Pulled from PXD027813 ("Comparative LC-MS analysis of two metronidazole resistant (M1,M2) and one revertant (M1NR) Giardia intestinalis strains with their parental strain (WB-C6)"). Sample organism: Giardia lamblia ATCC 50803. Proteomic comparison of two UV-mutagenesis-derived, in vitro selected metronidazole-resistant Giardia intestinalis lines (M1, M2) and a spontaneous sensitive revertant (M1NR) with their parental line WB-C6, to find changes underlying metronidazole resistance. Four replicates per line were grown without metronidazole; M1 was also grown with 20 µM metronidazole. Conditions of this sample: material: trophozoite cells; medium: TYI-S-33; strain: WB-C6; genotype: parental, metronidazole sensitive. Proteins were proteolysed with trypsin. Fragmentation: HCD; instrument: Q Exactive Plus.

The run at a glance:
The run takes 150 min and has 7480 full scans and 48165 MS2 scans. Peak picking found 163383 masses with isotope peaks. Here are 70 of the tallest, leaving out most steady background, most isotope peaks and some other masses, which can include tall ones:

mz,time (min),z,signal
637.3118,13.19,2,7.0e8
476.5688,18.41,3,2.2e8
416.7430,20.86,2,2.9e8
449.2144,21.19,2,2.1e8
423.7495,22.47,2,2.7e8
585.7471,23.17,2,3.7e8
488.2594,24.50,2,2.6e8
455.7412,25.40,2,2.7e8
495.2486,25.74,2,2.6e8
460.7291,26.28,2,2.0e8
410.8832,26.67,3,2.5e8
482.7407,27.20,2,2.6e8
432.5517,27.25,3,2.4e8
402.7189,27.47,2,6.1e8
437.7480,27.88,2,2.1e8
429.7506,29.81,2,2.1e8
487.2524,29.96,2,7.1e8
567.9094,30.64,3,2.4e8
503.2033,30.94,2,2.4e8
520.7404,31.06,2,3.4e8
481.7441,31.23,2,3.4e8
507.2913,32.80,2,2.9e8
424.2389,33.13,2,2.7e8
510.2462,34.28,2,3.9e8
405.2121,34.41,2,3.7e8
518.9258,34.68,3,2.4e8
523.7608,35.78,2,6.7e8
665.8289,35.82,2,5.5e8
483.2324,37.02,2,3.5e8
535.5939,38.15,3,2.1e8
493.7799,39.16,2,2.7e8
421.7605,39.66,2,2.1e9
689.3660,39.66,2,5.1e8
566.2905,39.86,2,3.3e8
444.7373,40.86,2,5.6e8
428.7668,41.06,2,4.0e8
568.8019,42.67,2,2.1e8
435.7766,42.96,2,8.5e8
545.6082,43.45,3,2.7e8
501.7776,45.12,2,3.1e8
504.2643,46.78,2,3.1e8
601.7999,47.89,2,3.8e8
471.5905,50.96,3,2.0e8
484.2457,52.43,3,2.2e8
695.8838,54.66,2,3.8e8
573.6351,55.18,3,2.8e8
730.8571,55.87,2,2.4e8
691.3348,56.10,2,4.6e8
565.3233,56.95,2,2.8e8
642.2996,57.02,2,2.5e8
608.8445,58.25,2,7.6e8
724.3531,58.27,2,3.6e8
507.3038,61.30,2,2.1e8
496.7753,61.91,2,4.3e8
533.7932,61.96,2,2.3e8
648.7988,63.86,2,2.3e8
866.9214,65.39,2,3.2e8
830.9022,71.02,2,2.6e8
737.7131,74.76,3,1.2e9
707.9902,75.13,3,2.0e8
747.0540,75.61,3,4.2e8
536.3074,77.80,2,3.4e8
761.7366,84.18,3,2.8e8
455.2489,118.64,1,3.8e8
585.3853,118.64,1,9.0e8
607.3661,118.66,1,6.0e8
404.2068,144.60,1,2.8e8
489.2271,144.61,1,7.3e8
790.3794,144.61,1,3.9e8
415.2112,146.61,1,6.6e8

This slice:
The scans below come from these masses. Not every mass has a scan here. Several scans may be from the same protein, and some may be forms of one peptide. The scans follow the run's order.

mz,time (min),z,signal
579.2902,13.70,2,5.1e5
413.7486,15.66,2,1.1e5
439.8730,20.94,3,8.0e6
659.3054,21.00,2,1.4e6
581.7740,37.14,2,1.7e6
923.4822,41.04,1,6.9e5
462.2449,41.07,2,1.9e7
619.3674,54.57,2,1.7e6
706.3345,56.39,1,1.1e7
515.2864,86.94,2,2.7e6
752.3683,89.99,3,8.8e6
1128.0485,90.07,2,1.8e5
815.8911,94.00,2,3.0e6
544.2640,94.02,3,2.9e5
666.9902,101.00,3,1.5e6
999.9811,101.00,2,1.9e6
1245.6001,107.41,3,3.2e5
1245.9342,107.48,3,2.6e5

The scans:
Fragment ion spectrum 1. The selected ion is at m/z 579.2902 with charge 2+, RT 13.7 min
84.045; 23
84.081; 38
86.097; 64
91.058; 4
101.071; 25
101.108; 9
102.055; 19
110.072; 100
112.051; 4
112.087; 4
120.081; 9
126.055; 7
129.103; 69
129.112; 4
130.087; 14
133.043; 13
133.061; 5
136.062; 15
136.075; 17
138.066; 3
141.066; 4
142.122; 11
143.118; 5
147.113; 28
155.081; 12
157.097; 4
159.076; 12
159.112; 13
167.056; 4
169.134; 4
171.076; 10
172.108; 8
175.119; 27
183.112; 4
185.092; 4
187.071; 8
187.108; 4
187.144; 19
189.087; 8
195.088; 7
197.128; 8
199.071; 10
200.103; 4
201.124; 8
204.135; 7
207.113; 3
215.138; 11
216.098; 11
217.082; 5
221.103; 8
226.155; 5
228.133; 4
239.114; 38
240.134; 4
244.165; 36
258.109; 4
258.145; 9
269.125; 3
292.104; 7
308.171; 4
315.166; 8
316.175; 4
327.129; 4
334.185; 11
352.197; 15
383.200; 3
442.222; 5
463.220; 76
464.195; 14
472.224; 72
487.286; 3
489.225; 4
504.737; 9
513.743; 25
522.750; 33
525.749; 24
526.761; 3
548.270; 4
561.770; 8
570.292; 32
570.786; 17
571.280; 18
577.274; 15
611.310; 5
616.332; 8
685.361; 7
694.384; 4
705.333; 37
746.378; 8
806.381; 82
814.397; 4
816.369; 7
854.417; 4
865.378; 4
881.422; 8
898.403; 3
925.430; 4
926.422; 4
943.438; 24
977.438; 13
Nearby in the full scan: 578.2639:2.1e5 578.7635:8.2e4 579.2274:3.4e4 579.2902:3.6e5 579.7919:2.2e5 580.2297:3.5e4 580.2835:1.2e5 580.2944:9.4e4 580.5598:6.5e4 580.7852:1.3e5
Fragment ions:
m/z 84.045: Imm-E-H2O
m/z 86.097: Imm-L/I
m/z 101.071: Imm-Q
m/z 102.055: Imm-E
m/z 110.072: Imm-H
m/z 112.087: Imm-R-NH3
m/z 129.112: Imm-R
m/z 133.043: Imm-C(cam)
m/z 175.119: y1
m/z 187.144: a2
m/z 197.128: b2-H2O
m/z 215.138: b2
m/z 221.103: internal TH-H2O
m/z 239.114: internal TH
m/z 334.185: b3-H2O
m/z 352.197: b3
m/z 463.220: y7-H2O 2+
m/z 464.195: y3
m/z 472.224: y7 2+
m/z 513.743: y8-H2O 2+
m/z 522.750: y8 2+
m/z 577.274: y4
m/z 694.384: b6
m/z 705.333: y5
m/z 806.381: y6
m/z 854.417: b7
m/z 925.430: y7-H2O
m/z 926.422: y7-NH3
m/z 943.438: y7
Peptide call: ITHTQIC(+57.02)ER
P(correct): 99%
Lower-ranked matches: none close
Source protein: 40S ribosomal protein S25 (GL50803_0013268, A8B8H7)

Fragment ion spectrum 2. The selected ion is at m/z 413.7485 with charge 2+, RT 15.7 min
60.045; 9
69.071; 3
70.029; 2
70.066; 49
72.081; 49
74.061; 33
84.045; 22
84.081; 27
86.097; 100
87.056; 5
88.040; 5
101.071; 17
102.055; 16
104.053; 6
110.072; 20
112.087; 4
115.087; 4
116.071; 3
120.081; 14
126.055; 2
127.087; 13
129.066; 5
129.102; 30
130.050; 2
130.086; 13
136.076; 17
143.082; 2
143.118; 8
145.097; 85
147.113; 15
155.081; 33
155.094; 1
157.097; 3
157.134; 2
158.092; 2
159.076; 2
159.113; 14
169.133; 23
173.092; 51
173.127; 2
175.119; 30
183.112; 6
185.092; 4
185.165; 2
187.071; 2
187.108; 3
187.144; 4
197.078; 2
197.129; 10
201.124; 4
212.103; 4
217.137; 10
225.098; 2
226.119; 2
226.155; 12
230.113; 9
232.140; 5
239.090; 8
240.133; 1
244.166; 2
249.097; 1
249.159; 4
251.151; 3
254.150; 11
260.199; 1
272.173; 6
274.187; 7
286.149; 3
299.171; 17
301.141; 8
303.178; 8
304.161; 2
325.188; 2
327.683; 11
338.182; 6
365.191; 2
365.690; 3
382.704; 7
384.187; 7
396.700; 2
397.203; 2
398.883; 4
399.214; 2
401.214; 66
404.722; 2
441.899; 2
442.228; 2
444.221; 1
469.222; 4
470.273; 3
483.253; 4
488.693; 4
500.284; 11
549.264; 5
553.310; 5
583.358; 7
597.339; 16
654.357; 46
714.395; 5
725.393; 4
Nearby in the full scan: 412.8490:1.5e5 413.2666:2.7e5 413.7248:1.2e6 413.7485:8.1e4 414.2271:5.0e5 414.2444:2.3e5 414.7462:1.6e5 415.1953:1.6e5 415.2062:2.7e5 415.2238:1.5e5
Fragment ions: nothing assigned
Peptide call: no confident match

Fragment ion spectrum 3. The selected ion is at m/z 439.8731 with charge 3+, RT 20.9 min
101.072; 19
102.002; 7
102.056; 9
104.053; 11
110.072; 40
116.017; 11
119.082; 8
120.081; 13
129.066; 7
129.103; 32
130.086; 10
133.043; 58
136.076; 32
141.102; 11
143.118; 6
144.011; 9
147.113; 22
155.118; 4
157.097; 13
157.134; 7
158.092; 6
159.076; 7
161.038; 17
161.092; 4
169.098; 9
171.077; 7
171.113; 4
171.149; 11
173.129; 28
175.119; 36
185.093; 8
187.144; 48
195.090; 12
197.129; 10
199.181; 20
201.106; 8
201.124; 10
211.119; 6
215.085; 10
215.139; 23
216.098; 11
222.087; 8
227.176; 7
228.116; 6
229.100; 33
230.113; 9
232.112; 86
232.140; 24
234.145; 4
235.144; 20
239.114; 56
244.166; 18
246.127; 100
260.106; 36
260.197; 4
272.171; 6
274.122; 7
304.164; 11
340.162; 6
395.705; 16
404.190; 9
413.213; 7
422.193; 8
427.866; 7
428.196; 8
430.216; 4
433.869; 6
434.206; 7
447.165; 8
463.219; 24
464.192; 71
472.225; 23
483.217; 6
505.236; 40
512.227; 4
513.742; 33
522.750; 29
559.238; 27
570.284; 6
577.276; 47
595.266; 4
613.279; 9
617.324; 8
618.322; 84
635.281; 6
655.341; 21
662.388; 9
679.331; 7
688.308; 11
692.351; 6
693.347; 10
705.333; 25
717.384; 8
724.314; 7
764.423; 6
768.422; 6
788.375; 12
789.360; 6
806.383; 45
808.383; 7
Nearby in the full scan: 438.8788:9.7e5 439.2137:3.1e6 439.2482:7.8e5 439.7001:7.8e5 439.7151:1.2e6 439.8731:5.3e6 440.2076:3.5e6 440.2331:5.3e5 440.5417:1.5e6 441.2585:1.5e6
Against scan 1, the neutral mass is about 160.03 Da heavier. Shared peaks include scan 1's y1, y3, y4, y5, y6, y7 2+ and y8 2+. Shifted by that mass: that scan's b3 to 512.227 (b4 here).
Fragment ions:
m/z 101.072: Imm-Q
m/z 102.056: Imm-E
m/z 110.072: Imm-H
m/z 133.043: a1
m/z 158.092: y1-NH3
m/z 175.119: y1
m/z 246.127: a2
m/z 274.122: b2
m/z 304.164: y2
m/z 340.162: internal THT
m/z 433.869: parent-H2O 3+
m/z 434.206: parent-H2O 3+ 13C
m/z 447.165: y3-NH3
m/z 463.219: y7-H2O 2+
m/z 464.192: y3
m/z 472.225: y7 2+
m/z 512.227: b4
m/z 513.742: y8-H2O 2+
m/z 522.750: y8 2+
m/z 570.284: y9-H2O 2+
m/z 577.276: y4
m/z 595.266: b5-H2O
m/z 613.279: b5
m/z 688.308: y5-NH3
m/z 705.333: y5
m/z 724.314: b6-NH3
m/z 788.375: y6-H2O
m/z 789.360: y6-NH3
m/z 806.383: y6
Peptide call: C(+57.02)ITHTQIC(+57.02)ER
P(correct): 99%
Lower-ranked matches: none close
Source protein: 40S ribosomal protein S25 (GL50803_0013268, A8B8H7)

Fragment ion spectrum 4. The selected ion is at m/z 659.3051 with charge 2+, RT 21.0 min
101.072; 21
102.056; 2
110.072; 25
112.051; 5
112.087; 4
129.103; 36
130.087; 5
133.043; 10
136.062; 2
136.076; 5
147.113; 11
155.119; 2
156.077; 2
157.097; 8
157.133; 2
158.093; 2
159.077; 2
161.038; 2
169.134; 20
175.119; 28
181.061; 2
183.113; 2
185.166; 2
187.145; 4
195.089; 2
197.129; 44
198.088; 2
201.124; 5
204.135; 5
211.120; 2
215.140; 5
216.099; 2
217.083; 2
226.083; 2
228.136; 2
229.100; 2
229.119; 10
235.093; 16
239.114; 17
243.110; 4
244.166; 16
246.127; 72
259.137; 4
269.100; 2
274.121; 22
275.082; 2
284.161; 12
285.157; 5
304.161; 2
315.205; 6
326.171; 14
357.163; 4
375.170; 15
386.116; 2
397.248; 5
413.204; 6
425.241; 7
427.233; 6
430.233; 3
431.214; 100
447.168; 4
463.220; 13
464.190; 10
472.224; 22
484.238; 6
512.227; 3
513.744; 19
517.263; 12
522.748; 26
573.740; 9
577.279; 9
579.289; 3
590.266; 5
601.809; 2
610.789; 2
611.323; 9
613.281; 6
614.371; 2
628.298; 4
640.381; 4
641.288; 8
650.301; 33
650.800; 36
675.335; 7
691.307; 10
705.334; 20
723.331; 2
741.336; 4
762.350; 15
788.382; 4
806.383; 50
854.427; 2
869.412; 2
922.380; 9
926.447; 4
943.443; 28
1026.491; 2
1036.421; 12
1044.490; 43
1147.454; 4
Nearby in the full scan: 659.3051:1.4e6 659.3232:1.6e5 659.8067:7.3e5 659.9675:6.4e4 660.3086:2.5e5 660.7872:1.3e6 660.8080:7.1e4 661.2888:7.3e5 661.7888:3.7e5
Same neutral mass as scan 3, in a different charge state and at about the same time. Shared peaks include scan 3's y1, y2, y3, y4, y5, y6, y7 2+ and y8 2+.
Fragment ions:
m/z 101.072: Imm-Q
m/z 102.056: Imm-E
m/z 110.072: Imm-H
m/z 112.087: Imm-R-NH3
m/z 133.043: a1
m/z 158.093: y1-NH3
m/z 175.119: y1
m/z 187.145: internal IT-CO
m/z 197.129: internal IT-H2O
m/z 211.120: internal TH-CO
m/z 215.140: internal IT
m/z 239.114: internal TH
m/z 246.127: a2
m/z 274.121: b2
m/z 304.161: y2
m/z 357.163: b3-H2O
m/z 375.170: b3
m/z 447.168: y3-NH3
m/z 463.220: y7-H2O 2+
m/z 464.190: y3
m/z 472.224: y7 2+
m/z 484.238: a4
m/z 512.227: b4
m/z 513.744: y8-H2O 2+
m/z 522.748: y8 2+
m/z 577.279: y4
m/z 579.289: y9 2+
m/z 613.281: b5
m/z 650.301: parent-H2O 2+
m/z 650.800: parent-NH3 2+
m/z 705.334: y5
m/z 723.331: b6-H2O
m/z 741.336: b6
m/z 806.383: y6
m/z 854.427: b7
m/z 943.443: y7
m/z 1026.491: y8-H2O
m/z 1044.490: y8
Peptide call: C(+57.02)ITHTQIC(+57.02)ER
P(correct): 99%
Lower-ranked matches: none close
Source protein: 40S ribosomal protein S25 (GL50803_0013268, A8B8H7)

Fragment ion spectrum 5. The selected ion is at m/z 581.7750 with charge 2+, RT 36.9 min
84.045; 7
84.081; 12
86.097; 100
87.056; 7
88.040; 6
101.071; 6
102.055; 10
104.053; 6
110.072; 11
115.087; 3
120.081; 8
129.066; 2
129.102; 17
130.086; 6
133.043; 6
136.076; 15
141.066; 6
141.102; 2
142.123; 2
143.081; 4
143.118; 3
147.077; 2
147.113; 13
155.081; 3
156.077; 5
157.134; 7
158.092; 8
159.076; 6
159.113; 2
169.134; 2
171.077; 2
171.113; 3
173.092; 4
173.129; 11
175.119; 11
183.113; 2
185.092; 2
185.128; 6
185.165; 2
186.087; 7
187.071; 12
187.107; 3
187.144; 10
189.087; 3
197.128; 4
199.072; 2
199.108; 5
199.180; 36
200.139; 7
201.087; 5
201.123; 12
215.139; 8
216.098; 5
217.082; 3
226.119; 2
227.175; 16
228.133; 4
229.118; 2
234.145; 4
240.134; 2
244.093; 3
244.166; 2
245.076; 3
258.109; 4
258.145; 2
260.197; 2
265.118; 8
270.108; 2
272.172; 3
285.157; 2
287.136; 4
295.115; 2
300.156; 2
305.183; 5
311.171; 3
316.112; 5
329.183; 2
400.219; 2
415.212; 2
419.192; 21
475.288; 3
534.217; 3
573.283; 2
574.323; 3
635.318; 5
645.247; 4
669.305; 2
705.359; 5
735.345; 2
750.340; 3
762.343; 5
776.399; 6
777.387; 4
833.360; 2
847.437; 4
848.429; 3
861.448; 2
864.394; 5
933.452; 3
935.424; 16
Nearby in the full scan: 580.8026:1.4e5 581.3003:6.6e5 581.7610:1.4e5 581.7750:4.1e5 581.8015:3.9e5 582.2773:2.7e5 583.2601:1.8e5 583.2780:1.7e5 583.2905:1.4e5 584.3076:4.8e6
Fragment ions:
m/z 84.045: Imm-E-H2O
m/z 84.081: Imm-K-NH3
m/z 86.097: Imm-L/I
m/z 87.056: Imm-N
m/z 88.040: Imm-D
m/z 102.055: Imm-E
m/z 104.053: Imm-M
m/z 129.102: y1-H2O
m/z 130.086: y1-NH3
m/z 147.113: y1
m/z 159.076: a2
m/z 187.071: b2
m/z 260.197: y2
m/z 316.112: b3
m/z 415.212: y8-H2O 2+
m/z 574.323: y5
m/z 705.359: y6
m/z 776.399: y7
m/z 847.437: y8
Peptide call: ADEAAMNEALK
P(correct): 90%
Lower-ranked matches: none close
Source protein: 40S ribosomal protein S25 (GL50803_0013268, A8B8H7)

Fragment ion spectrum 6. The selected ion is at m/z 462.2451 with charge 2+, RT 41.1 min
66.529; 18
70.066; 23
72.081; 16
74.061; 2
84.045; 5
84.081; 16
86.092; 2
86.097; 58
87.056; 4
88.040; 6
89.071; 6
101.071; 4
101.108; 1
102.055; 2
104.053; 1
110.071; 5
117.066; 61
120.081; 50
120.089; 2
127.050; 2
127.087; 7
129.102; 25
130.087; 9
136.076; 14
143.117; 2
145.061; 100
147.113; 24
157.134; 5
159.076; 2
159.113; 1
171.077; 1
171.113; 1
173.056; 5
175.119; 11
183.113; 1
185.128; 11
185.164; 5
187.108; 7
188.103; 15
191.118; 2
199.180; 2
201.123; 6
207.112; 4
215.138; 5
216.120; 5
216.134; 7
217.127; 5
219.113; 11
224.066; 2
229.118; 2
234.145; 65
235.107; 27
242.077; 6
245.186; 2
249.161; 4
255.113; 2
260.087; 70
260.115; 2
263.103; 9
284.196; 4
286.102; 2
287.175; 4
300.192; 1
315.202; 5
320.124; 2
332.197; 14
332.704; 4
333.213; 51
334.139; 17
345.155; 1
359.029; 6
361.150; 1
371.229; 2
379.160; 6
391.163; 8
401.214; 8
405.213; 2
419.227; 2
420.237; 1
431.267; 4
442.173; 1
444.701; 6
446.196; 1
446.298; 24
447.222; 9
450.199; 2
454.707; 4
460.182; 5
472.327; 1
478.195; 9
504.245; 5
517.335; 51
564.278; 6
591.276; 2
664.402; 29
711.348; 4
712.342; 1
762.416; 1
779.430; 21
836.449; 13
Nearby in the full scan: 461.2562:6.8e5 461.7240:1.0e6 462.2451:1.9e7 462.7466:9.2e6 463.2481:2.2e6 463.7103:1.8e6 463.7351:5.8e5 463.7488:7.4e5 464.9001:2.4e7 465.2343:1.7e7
Fragment ions:
m/z 72.081: Imm-V
m/z 84.081: Imm-K-NH3
m/z 86.097: Imm-L/I
m/z 88.040: Imm-D
m/z 101.108: Imm-K
m/z 117.066: a2
m/z 120.081: Imm-F
m/z 127.050: b2-H2O
m/z 129.102: y1-H2O
m/z 130.087: y1-NH3
m/z 145.061: b2
m/z 147.113: y1
m/z 157.134: internal AI-CO
m/z 159.113: internal VS-CO
m/z 173.056: internal GD
m/z 185.128: internal AI
m/z 187.108: internal VS
m/z 191.118: internal FA-CO
m/z 215.138: y4-NH3 2+
m/z 216.134: y2-H2O
m/z 219.113: internal FA
m/z 234.145: y2
m/z 235.107: internal DF-CO
m/z 242.077: b3-H2O
m/z 260.087: b3
m/z 263.103: internal DF
m/z 284.196: internal AIV
m/z 300.192: internal IVS
m/z 315.202: y3-H2O
m/z 320.124: internal GDF
m/z 332.197: internal FAI
m/z 332.704: y6 2+
m/z 333.213: y3
m/z 334.139: internal DFA
m/z 371.229: internal AIVS
m/z 391.163: internal GDFA
m/z 431.267: internal FAIV
m/z 446.298: y4
m/z 447.222: internal DFAI
m/z 450.199: a5
m/z 460.182: b5-H2O
m/z 478.195: b5
m/z 517.335: y5
m/z 591.276: b6
m/z 664.402: y6
m/z 779.430: y7
m/z 836.449: y8
Peptide call: SGDFAIVSK
P(correct): 99%
Lower-ranked matches: none close
Source protein: 40S ribosomal protein S25 (GL50803_0013268, A8B8H7)

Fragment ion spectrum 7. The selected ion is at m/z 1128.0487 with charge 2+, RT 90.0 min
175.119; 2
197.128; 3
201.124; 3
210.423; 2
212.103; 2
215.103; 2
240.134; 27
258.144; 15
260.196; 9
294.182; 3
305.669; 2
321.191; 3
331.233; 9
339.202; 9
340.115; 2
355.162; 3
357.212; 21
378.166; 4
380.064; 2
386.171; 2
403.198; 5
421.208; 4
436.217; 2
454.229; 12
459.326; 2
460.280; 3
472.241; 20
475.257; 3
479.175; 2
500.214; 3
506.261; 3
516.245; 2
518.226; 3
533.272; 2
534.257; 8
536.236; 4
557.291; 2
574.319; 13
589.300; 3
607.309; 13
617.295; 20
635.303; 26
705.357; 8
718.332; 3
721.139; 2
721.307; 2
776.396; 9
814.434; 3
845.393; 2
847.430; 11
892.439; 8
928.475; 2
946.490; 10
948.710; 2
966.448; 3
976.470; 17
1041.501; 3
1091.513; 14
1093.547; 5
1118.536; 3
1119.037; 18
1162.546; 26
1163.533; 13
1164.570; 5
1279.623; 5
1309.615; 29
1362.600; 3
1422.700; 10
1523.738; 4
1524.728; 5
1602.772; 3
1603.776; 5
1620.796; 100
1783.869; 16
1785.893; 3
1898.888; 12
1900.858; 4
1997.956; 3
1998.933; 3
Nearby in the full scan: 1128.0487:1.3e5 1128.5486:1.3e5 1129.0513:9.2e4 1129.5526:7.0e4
Compared with scan 5, the neutral mass is about 1092.55 Da heavier. The peaks in common include scan 5's y2, y5, y6, y7 and y8. Moved by the same mass: that scan's b2 to 1279.623 (b11 here).
Fragment ions:
m/z 215.103: internal VD
m/z 240.134: b2-H2O
m/z 258.144: b2
m/z 260.196: y2
m/z 331.233: y3
m/z 339.202: b3-H2O
m/z 357.212: b3
m/z 378.166: internal VDY
m/z 454.229: b4-H2O
m/z 460.280: y4
m/z 472.241: b4
m/z 475.257: internal YPTL
m/z 506.261: internal KVDY
m/z 557.291: y5-NH3
m/z 574.319: y5
m/z 607.309: a5
m/z 617.295: b5-H2O
m/z 635.303: b5
m/z 705.357: y6
m/z 776.396: y7
m/z 847.430: y8
m/z 892.439: y16 2+
m/z 928.475: b8-H2O
m/z 946.490: b8
m/z 976.470: y9
m/z 1091.513: y10
m/z 1093.547: b9
m/z 1119.037: parent-H2O 2+
m/z 1162.546: y11
m/z 1279.623: b11
m/z 1309.615: y12
m/z 1422.700: y13
m/z 1523.738: y14
m/z 1602.772: y15-H2O
m/z 1603.776: y15-NH3
m/z 1620.796: y15
m/z 1783.869: y16
m/z 1898.888: y17
m/z 1997.956: y18
Peptide call: EKVDYPTLFADEAAMNEALK
P(correct): 99%
Lower-ranked matches: none close
Source protein: 40S ribosomal protein S25 (GL50803_0013268, A8B8H7)

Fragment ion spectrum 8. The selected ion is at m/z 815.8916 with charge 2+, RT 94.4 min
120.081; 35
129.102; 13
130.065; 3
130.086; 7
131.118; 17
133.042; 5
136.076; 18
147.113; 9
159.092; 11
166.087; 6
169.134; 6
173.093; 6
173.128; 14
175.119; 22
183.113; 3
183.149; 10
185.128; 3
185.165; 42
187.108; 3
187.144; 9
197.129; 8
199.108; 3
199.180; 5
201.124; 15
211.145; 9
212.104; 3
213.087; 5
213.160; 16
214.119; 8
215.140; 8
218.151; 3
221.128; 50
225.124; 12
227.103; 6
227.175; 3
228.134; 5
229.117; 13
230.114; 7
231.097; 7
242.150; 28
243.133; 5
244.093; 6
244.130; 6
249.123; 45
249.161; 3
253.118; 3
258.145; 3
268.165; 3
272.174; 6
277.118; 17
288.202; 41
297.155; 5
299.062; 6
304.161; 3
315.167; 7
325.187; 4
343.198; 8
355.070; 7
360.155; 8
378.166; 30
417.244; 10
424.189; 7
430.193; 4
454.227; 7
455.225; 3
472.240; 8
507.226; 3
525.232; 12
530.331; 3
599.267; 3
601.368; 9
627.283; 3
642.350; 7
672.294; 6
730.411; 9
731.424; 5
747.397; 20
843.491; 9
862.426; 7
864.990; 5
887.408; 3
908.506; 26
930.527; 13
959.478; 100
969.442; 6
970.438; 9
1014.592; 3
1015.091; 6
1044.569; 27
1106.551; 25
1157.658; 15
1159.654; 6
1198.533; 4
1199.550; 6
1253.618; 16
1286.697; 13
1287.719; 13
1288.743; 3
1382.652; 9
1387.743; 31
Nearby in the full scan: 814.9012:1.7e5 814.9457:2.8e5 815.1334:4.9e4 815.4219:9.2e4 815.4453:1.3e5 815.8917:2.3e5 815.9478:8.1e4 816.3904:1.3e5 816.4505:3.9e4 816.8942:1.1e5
Fragment ions:
m/z 120.081: Imm-F
m/z 175.119: y1
m/z 221.128: a2
m/z 249.123: b2
m/z 258.145: internal TVG
m/z 288.202: y2
m/z 360.155: b3-H2O
m/z 378.166: b3
m/z 424.189: internal FEF
m/z 507.226: b4-H2O
m/z 525.232: b4
m/z 642.350: y6-H2O
m/z 672.294: b5
m/z 747.397: y7
m/z 862.426: y8
m/z 959.478: y9
m/z 1106.551: y10
m/z 1253.618: y11
m/z 1382.652: y12
Peptide call: TFEFFPDSTVGDLR
P(correct): 99%
Lower-ranked matches: none close
Source protein: Ubiquitin-like protein (GL50803_00115337, A8BAM2)

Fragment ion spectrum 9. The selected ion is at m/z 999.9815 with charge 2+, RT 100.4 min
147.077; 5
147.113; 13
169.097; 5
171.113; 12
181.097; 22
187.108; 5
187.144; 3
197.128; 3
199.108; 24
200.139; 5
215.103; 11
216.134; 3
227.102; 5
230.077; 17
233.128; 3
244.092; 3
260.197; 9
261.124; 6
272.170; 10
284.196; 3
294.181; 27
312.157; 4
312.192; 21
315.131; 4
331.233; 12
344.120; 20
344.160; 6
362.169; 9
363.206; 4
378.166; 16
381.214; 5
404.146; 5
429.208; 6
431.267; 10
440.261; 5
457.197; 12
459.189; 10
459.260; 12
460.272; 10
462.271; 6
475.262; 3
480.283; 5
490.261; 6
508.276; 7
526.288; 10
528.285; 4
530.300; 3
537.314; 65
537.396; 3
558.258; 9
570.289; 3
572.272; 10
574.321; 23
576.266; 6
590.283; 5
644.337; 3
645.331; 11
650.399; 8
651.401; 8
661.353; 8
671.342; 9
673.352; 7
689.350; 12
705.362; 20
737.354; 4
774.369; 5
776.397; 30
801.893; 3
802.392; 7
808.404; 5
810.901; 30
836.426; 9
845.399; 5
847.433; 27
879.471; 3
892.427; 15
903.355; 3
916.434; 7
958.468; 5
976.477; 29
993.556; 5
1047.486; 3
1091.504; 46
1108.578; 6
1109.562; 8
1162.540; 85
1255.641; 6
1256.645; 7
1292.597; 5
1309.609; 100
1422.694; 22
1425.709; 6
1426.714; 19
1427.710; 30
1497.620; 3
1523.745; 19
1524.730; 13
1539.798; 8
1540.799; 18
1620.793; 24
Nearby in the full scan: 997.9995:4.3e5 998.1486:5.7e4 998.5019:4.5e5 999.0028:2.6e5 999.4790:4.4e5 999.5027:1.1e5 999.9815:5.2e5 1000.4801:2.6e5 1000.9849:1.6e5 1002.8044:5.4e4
Fragment ions:
m/z 147.113: y1
m/z 171.113: internal PT-CO
m/z 181.097: internal PT-H2O
m/z 187.108: a2
m/z 199.108: internal PT
m/z 215.103: b2
m/z 233.128: internal YP-CO
m/z 244.092: internal NE
m/z 260.197: y2
m/z 261.124: internal YP
m/z 294.181: internal PTL-H2O
m/z 312.192: internal PTL
m/z 315.131: internal NEA
m/z 331.233: y3
m/z 344.160: internal YPT-H2O
m/z 362.169: internal YPT
m/z 378.166: b3
m/z 459.260: internal PTLF
m/z 460.272: y4
m/z 530.300: internal PTLFA
m/z 558.258: b5-H2O
m/z 574.321: y5
m/z 576.266: b5
m/z 661.353: a6
m/z 671.342: b6-H2O
m/z 689.350: b6
m/z 705.362: y6
m/z 776.397: y7
m/z 801.893: y15-H2O 2+
m/z 802.392: y15-NH3 2+
m/z 810.901: y15 2+
m/z 836.426: b7
m/z 847.433: y8
m/z 892.427: y16 2+
m/z 958.468: y9-H2O
m/z 976.477: y9
m/z 1091.504: y10
m/z 1162.540: y11
m/z 1309.609: y12
m/z 1422.694: y13
m/z 1523.745: y14
m/z 1620.793: y15
Peptide call: VDYPTLFADEAAMNEALK as its M+1 isotope
P(correct): 99%
Lower-ranked matches: none close
Source protein: 40S ribosomal protein S25 (GL50803_0013268, A8B8H7)

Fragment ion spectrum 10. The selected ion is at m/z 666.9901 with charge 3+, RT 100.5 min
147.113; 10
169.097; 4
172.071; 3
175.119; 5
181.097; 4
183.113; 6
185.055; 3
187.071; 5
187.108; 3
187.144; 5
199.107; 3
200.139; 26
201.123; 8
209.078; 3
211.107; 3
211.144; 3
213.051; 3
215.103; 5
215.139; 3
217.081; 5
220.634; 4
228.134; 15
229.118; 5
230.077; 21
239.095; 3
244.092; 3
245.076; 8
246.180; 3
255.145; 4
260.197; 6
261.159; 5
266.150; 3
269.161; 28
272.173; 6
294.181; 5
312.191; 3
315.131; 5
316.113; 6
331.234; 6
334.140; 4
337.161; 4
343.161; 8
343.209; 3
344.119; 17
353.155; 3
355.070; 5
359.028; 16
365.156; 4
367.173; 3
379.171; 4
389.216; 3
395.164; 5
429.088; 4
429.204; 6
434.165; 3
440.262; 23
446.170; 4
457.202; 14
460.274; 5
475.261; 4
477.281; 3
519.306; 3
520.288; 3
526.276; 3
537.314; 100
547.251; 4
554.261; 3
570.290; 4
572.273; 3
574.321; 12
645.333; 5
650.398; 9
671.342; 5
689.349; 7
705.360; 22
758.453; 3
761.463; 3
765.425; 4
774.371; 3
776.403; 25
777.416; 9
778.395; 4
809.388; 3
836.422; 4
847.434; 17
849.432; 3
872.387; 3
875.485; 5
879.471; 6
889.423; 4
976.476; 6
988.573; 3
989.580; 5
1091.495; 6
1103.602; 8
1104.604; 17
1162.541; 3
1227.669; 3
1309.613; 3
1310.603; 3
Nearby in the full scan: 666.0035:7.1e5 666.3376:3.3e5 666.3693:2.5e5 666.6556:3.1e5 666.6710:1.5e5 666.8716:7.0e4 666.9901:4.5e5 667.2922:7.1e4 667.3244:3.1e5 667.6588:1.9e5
Fragment ions:
m/z 147.113: y1
m/z 187.108: a2
m/z 215.103: b2
m/z 260.197: y2
m/z 294.181: internal PTL-H2O
m/z 312.191: internal PTL
m/z 315.131: internal NEA
m/z 316.113: internal ADE
m/z 331.234: y3
m/z 334.140: internal FAD
m/z 446.170: internal AMNE
m/z 460.274: y4
m/z 574.321: y5
m/z 671.342: b6-H2O
m/z 689.349: b6
m/z 705.360: y6
m/z 776.403: y7
m/z 836.422: b7
m/z 847.434: y8
m/z 976.476: y9
m/z 1091.495: y10
m/z 1162.541: y11
m/z 1309.613: y12
Peptide call: VDYPTLFADEAAMNEALK as its M+1 isotope
P(correct): 99%
Lower-ranked matches: none close
Source protein: 40S ribosomal protein S25 (GL50803_0013268, A8B8H7)

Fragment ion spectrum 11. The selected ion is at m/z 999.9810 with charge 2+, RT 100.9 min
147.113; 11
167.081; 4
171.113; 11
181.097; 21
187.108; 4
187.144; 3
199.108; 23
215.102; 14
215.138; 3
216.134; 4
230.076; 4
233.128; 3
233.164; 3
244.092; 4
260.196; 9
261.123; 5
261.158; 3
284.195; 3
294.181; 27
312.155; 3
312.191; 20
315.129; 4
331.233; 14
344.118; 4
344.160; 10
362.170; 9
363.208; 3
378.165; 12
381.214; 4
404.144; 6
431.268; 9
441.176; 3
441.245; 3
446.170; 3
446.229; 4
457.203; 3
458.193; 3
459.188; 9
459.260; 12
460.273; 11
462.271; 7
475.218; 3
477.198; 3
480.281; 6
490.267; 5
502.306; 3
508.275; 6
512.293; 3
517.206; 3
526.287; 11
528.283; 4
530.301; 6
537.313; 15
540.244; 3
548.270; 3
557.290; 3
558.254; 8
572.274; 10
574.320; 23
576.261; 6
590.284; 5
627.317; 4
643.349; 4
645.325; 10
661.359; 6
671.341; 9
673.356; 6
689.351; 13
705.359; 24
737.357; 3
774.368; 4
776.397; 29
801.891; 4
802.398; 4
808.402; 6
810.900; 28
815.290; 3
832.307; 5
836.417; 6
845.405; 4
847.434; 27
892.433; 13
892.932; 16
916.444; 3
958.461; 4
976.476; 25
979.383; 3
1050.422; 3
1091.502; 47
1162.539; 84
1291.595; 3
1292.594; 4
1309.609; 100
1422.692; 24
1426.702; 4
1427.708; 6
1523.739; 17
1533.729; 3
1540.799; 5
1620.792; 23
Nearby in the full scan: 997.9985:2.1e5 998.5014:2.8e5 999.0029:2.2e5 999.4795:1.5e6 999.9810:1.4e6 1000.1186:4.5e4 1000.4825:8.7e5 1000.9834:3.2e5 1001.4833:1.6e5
Fragment ions:
m/z 147.113: y1
m/z 171.113: internal PT-CO
m/z 181.097: internal PT-H2O
m/z 187.108: a2
m/z 187.144: internal TL-CO
m/z 199.108: internal PT
m/z 215.102: b2
m/z 215.138: internal TL
m/z 233.128: internal YP-CO
m/z 233.164: internal LF-CO
m/z 244.092: internal NE
m/z 260.196: y2
m/z 261.123: internal YP
m/z 261.158: internal LF
m/z 294.181: internal PTL-H2O
m/z 312.191: internal PTL
m/z 315.129: internal NEA
m/z 331.233: y3
m/z 344.160: internal YPT-H2O
m/z 362.170: internal YPT
m/z 378.165: b3
m/z 446.170: internal AMNE
m/z 457.203: b4-H2O
m/z 459.260: internal PTLF
m/z 460.273: y4
m/z 475.218: b4
m/z 477.198: internal DYPT
m/z 530.301: internal PTLFA
m/z 548.270: a5
m/z 557.290: y5-NH3
m/z 558.254: b5-H2O
m/z 574.320: y5
m/z 576.261: b5
m/z 645.325: internal PTLFAD
m/z 661.359: a6
m/z 671.341: b6-H2O
m/z 689.351: b6
m/z 705.359: y6
m/z 776.397: y7
m/z 801.891: y15-H2O 2+
m/z 802.398: y15-H2O 2+ 13C
m/z 810.900: y15 2+
m/z 836.417: b7
m/z 847.434: y8
m/z 892.433: y16 2+
m/z 892.932: y16 2+ 13C
m/z 958.461: y9-H2O
m/z 976.476: y9
m/z 1091.502: y10
m/z 1162.539: y11
m/z 1291.595: y12-H2O
m/z 1292.594: y12-H2O 13C
m/z 1309.609: y12
m/z 1422.692: y13
m/z 1523.739: y14
m/z 1620.792: y15
Peptide call: VDYPTLFADEAAMNEALK as its M+1 isotope
P(correct): 99%
Lower-ranked matches: none close
Source protein: 40S ribosomal protein S25 (GL50803_0013268, A8B8H7)

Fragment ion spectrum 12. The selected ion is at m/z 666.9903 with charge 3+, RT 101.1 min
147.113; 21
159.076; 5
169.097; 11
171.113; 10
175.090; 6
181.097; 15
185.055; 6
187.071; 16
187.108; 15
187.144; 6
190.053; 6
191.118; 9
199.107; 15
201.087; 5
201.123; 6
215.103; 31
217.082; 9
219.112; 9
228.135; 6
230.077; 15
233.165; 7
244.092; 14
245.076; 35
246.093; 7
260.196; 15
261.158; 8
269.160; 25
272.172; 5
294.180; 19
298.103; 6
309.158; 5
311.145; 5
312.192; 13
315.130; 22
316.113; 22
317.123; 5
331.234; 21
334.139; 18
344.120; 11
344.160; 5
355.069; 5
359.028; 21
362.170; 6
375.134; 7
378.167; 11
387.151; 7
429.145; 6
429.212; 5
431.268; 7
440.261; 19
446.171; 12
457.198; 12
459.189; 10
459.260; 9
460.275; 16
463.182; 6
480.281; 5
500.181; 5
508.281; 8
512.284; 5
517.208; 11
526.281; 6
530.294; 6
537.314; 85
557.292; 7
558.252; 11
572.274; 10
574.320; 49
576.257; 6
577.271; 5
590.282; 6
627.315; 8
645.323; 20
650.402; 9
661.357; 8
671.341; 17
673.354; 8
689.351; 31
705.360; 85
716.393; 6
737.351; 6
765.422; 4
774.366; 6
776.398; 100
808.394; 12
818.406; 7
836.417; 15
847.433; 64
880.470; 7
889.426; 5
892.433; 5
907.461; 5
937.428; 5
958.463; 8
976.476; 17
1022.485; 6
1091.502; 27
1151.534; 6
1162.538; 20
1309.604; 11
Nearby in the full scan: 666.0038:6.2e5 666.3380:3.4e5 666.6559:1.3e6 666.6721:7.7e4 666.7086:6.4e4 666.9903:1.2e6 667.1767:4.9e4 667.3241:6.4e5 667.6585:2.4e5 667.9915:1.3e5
Fragment ions:
m/z 147.113: y1
m/z 159.076: internal AD-CO
m/z 171.113: internal PT-CO
m/z 181.097: internal PT-H2O
m/z 187.071: internal AD
m/z 187.108: a2
m/z 191.118: internal FA-CO
m/z 199.107: internal PT
m/z 201.087: internal EA
m/z 215.103: b2
m/z 217.082: internal DE-CO
m/z 219.112: internal FA
m/z 233.165: internal LF-CO
m/z 244.092: internal NE
m/z 245.076: internal DE
m/z 246.093: internal MN
m/z 260.196: y2
m/z 261.158: internal LF
m/z 294.180: internal PTL-H2O
m/z 298.103: internal ADE-H2O
m/z 312.192: internal PTL
m/z 315.130: internal NEA
m/z 316.113: internal ADE
m/z 331.234: y3
m/z 334.139: internal FAD
m/z 344.160: internal YPT-H2O
m/z 362.170: internal YPT
m/z 375.134: internal MNE
m/z 378.167: b3
m/z 387.151: internal ADEA
m/z 446.171: internal AMNE
m/z 459.260: internal PTLF
m/z 460.275: y4
m/z 463.182: internal FADE
m/z 530.294: internal PTLFA
m/z 557.292: y5-NH3
m/z 558.252: b5-H2O
m/z 574.320: y5
m/z 645.323: internal PTLFAD
m/z 661.357: a6
m/z 671.341: b6-H2O
m/z 689.351: b6
m/z 705.360: y6
m/z 776.398: y7
m/z 818.406: b7-H2O
m/z 836.417: b7
m/z 847.433: y8
m/z 892.433: y16 2+
m/z 907.461: b8
m/z 958.463: y9-H2O
m/z 976.476: y9
m/z 1022.485: b9
m/z 1091.502: y10
m/z 1151.534: b10
m/z 1162.538: y11
m/z 1309.604: y12
Peptide call: VDYPTLFADEAAMNEALK as its M+1 isotope
P(correct): 99%
Lower-ranked matches: none close
Source protein: 40S ribosomal protein S25 (GL50803_0013268, A8B8H7)

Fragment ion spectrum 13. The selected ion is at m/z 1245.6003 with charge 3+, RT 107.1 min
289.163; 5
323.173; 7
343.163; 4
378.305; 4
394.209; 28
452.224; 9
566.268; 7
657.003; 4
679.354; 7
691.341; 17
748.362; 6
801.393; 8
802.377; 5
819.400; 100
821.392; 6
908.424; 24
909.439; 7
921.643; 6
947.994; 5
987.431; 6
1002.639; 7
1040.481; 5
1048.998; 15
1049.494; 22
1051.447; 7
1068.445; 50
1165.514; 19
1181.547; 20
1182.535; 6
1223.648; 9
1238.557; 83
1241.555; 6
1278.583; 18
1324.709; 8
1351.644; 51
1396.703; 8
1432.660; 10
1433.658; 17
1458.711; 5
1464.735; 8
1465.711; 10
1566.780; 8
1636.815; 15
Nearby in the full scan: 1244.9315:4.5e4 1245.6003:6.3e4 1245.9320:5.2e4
Fragment ions:
m/z 289.163: y2
m/z 323.173: internal PPQ
m/z 343.163: internal DNI
m/z 394.209: b4
m/z 452.224: y3
m/z 566.268: y4
m/z 679.354: y5
m/z 691.341: b7
m/z 801.393: b8-H2O
m/z 802.377: b8-NH3
m/z 819.400: b8
m/z 908.424: y8
m/z 1068.445: y9
m/z 1181.547: y10
m/z 1223.648: b12
m/z 1238.557: y11
m/z 1324.709: b13
m/z 1351.644: y12
m/z 1464.735: y13
m/z 1636.815: y15
Peptide call: APPQPAEQPPPLTADDEDNIATIIGIC(+57.02)GGDLNYNR as its M+2 isotope
P(correct): 90%
Lower-ranked matches: none close
Source protein: Ubiquitin-like protein (GL50803_00115337, A8BAM2)

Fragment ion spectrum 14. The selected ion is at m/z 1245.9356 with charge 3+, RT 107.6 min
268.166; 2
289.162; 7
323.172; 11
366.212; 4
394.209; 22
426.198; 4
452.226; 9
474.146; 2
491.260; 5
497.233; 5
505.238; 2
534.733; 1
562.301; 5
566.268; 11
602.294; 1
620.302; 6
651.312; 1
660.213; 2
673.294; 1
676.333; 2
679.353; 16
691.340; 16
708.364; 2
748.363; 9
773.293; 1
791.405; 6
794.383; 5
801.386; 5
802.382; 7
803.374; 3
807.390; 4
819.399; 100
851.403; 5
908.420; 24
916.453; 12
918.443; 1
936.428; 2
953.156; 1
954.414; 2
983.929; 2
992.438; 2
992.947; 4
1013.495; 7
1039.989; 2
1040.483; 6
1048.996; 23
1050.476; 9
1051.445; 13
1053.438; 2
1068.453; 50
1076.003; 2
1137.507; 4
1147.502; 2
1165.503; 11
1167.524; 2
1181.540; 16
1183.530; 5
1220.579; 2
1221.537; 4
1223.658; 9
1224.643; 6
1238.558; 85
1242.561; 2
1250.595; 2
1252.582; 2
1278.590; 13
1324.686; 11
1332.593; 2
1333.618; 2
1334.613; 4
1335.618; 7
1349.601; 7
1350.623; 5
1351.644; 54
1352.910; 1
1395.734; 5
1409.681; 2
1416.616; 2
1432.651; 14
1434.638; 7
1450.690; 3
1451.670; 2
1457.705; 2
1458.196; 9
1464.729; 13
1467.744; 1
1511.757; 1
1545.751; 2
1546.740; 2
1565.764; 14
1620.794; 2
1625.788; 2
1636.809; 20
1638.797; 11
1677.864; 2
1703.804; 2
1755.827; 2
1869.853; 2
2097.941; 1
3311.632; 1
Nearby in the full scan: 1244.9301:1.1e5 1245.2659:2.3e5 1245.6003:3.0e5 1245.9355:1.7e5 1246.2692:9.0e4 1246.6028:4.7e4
Fragment ions:
m/z 289.162: y2
m/z 323.172: internal PPQ
m/z 366.212: a4
m/z 394.209: b4
m/z 426.198: y7 2+
m/z 452.226: y3
m/z 474.146: internal DEDN
m/z 491.260: b5
m/z 505.238: internal LNYN
m/z 534.733: y9 2+
m/z 562.301: b6
m/z 566.268: y4
m/z 620.302: internal PPQPAE
m/z 651.312: internal PQPAEQ
m/z 676.333: y12 2+
m/z 679.353: y5
m/z 691.340: b7
m/z 791.405: a8
m/z 794.383: y6
m/z 801.386: b8-H2O
m/z 802.382: b8-NH3
m/z 819.399: b8
m/z 851.403: y7
m/z 908.420: y8
m/z 916.453: b9
m/z 1013.495: b10
m/z 1068.453: y9
m/z 1181.540: y10
m/z 1221.537: y11-NH3
m/z 1223.658: b12
m/z 1238.558: y11
m/z 1324.686: b13
m/z 1333.618: y12-H2O
m/z 1334.613: y12-NH3
m/z 1335.618: y12-NH3 13C
m/z 1351.644: y12
m/z 1395.734: b14
m/z 1457.705: y27 2+
m/z 1458.196: y27 2+ 13C
m/z 1464.729: y13
m/z 1565.764: y14
m/z 1625.788: b16
m/z 1636.809: y15
m/z 1869.853: b18
Peptide call: APPQPAEQPPPLTADDEDNIATIIGIC(+57.02)GGDLNYNR as its M+3 isotope
P(correct): 99%
Lower-ranked matches: none close
Source protein: Ubiquitin-like protein (GL50803_00115337, A8BAM2)

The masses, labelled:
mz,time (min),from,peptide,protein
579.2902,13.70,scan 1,ITHTQIC(+57.02)ER,40S ribosomal protein S25 (A8B8H7)
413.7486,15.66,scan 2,no label,-
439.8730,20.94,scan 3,C(+57.02)ITHTQIC(+57.02)ER,40S ribosomal protein S25 (A8B8H7)
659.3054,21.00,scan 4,C(+57.02)ITHTQIC(+57.02)ER,40S ribosomal protein S25 (A8B8H7)
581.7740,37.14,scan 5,ADEAAMNEALK,40S ribosomal protein S25 (A8B8H7)
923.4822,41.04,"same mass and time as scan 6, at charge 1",SGDFAIVSK,40S ribosomal protein S25 (A8B8H7)
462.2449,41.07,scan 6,SGDFAIVSK,40S ribosomal protein S25 (A8B8H7)
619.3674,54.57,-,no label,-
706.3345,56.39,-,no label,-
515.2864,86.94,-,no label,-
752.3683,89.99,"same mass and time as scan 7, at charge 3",EKVDYPTLFADEAAMNEALK,40S ribosomal protein S25 (A8B8H7)
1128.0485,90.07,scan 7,EKVDYPTLFADEAAMNEALK,40S ribosomal protein S25 (A8B8H7)
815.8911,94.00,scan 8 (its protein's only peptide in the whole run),TFEFFPDSTVGDLR,Ubiquitin-like protein (A8BAM2) (rests on one peptide)
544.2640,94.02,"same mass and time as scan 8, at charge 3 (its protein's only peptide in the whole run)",TFEFFPDSTVGDLR,Ubiquitin-like protein (A8BAM2) (rests on one peptide)
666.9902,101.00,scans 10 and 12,VDYPTLFADEAAMNEALK as its M+1 isotope,40S ribosomal protein S25 (A8B8H7)
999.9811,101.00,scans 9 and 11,VDYPTLFADEAAMNEALK as its M+1 isotope,40S ribosomal protein S25 (A8B8H7)
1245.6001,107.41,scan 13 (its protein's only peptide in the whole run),APPQPAEQPPPLTADDEDNIATIIGIC(+57.02)GGDLNYNR as its M+2 isotope,Ubiquitin-like protein (A8BAM2) (rests on one peptide)
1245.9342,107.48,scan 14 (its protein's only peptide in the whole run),APPQPAEQPPPLTADDEDNIATIIGIC(+57.02)GGDLNYNR as its M+3 isotope,Ubiquitin-like protein (A8BAM2) (rests on one peptide)

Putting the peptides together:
- Scans 1, 3, 4, 5, 6, 7, 9, 10, 11 and 12: 6 peptides of 40S ribosomal protein S25 (GL50803_0013268, A8B8H7). These scans cover residues 13-32, 39-48 and 66-74 of its 88 residues.
- Scans 8, 13 and 14: 2 peptides of Ubiquitin-like protein (GL50803_00115337, A8BAM2). These scans cover residues 20-33 and 266-300 of its 329 residues.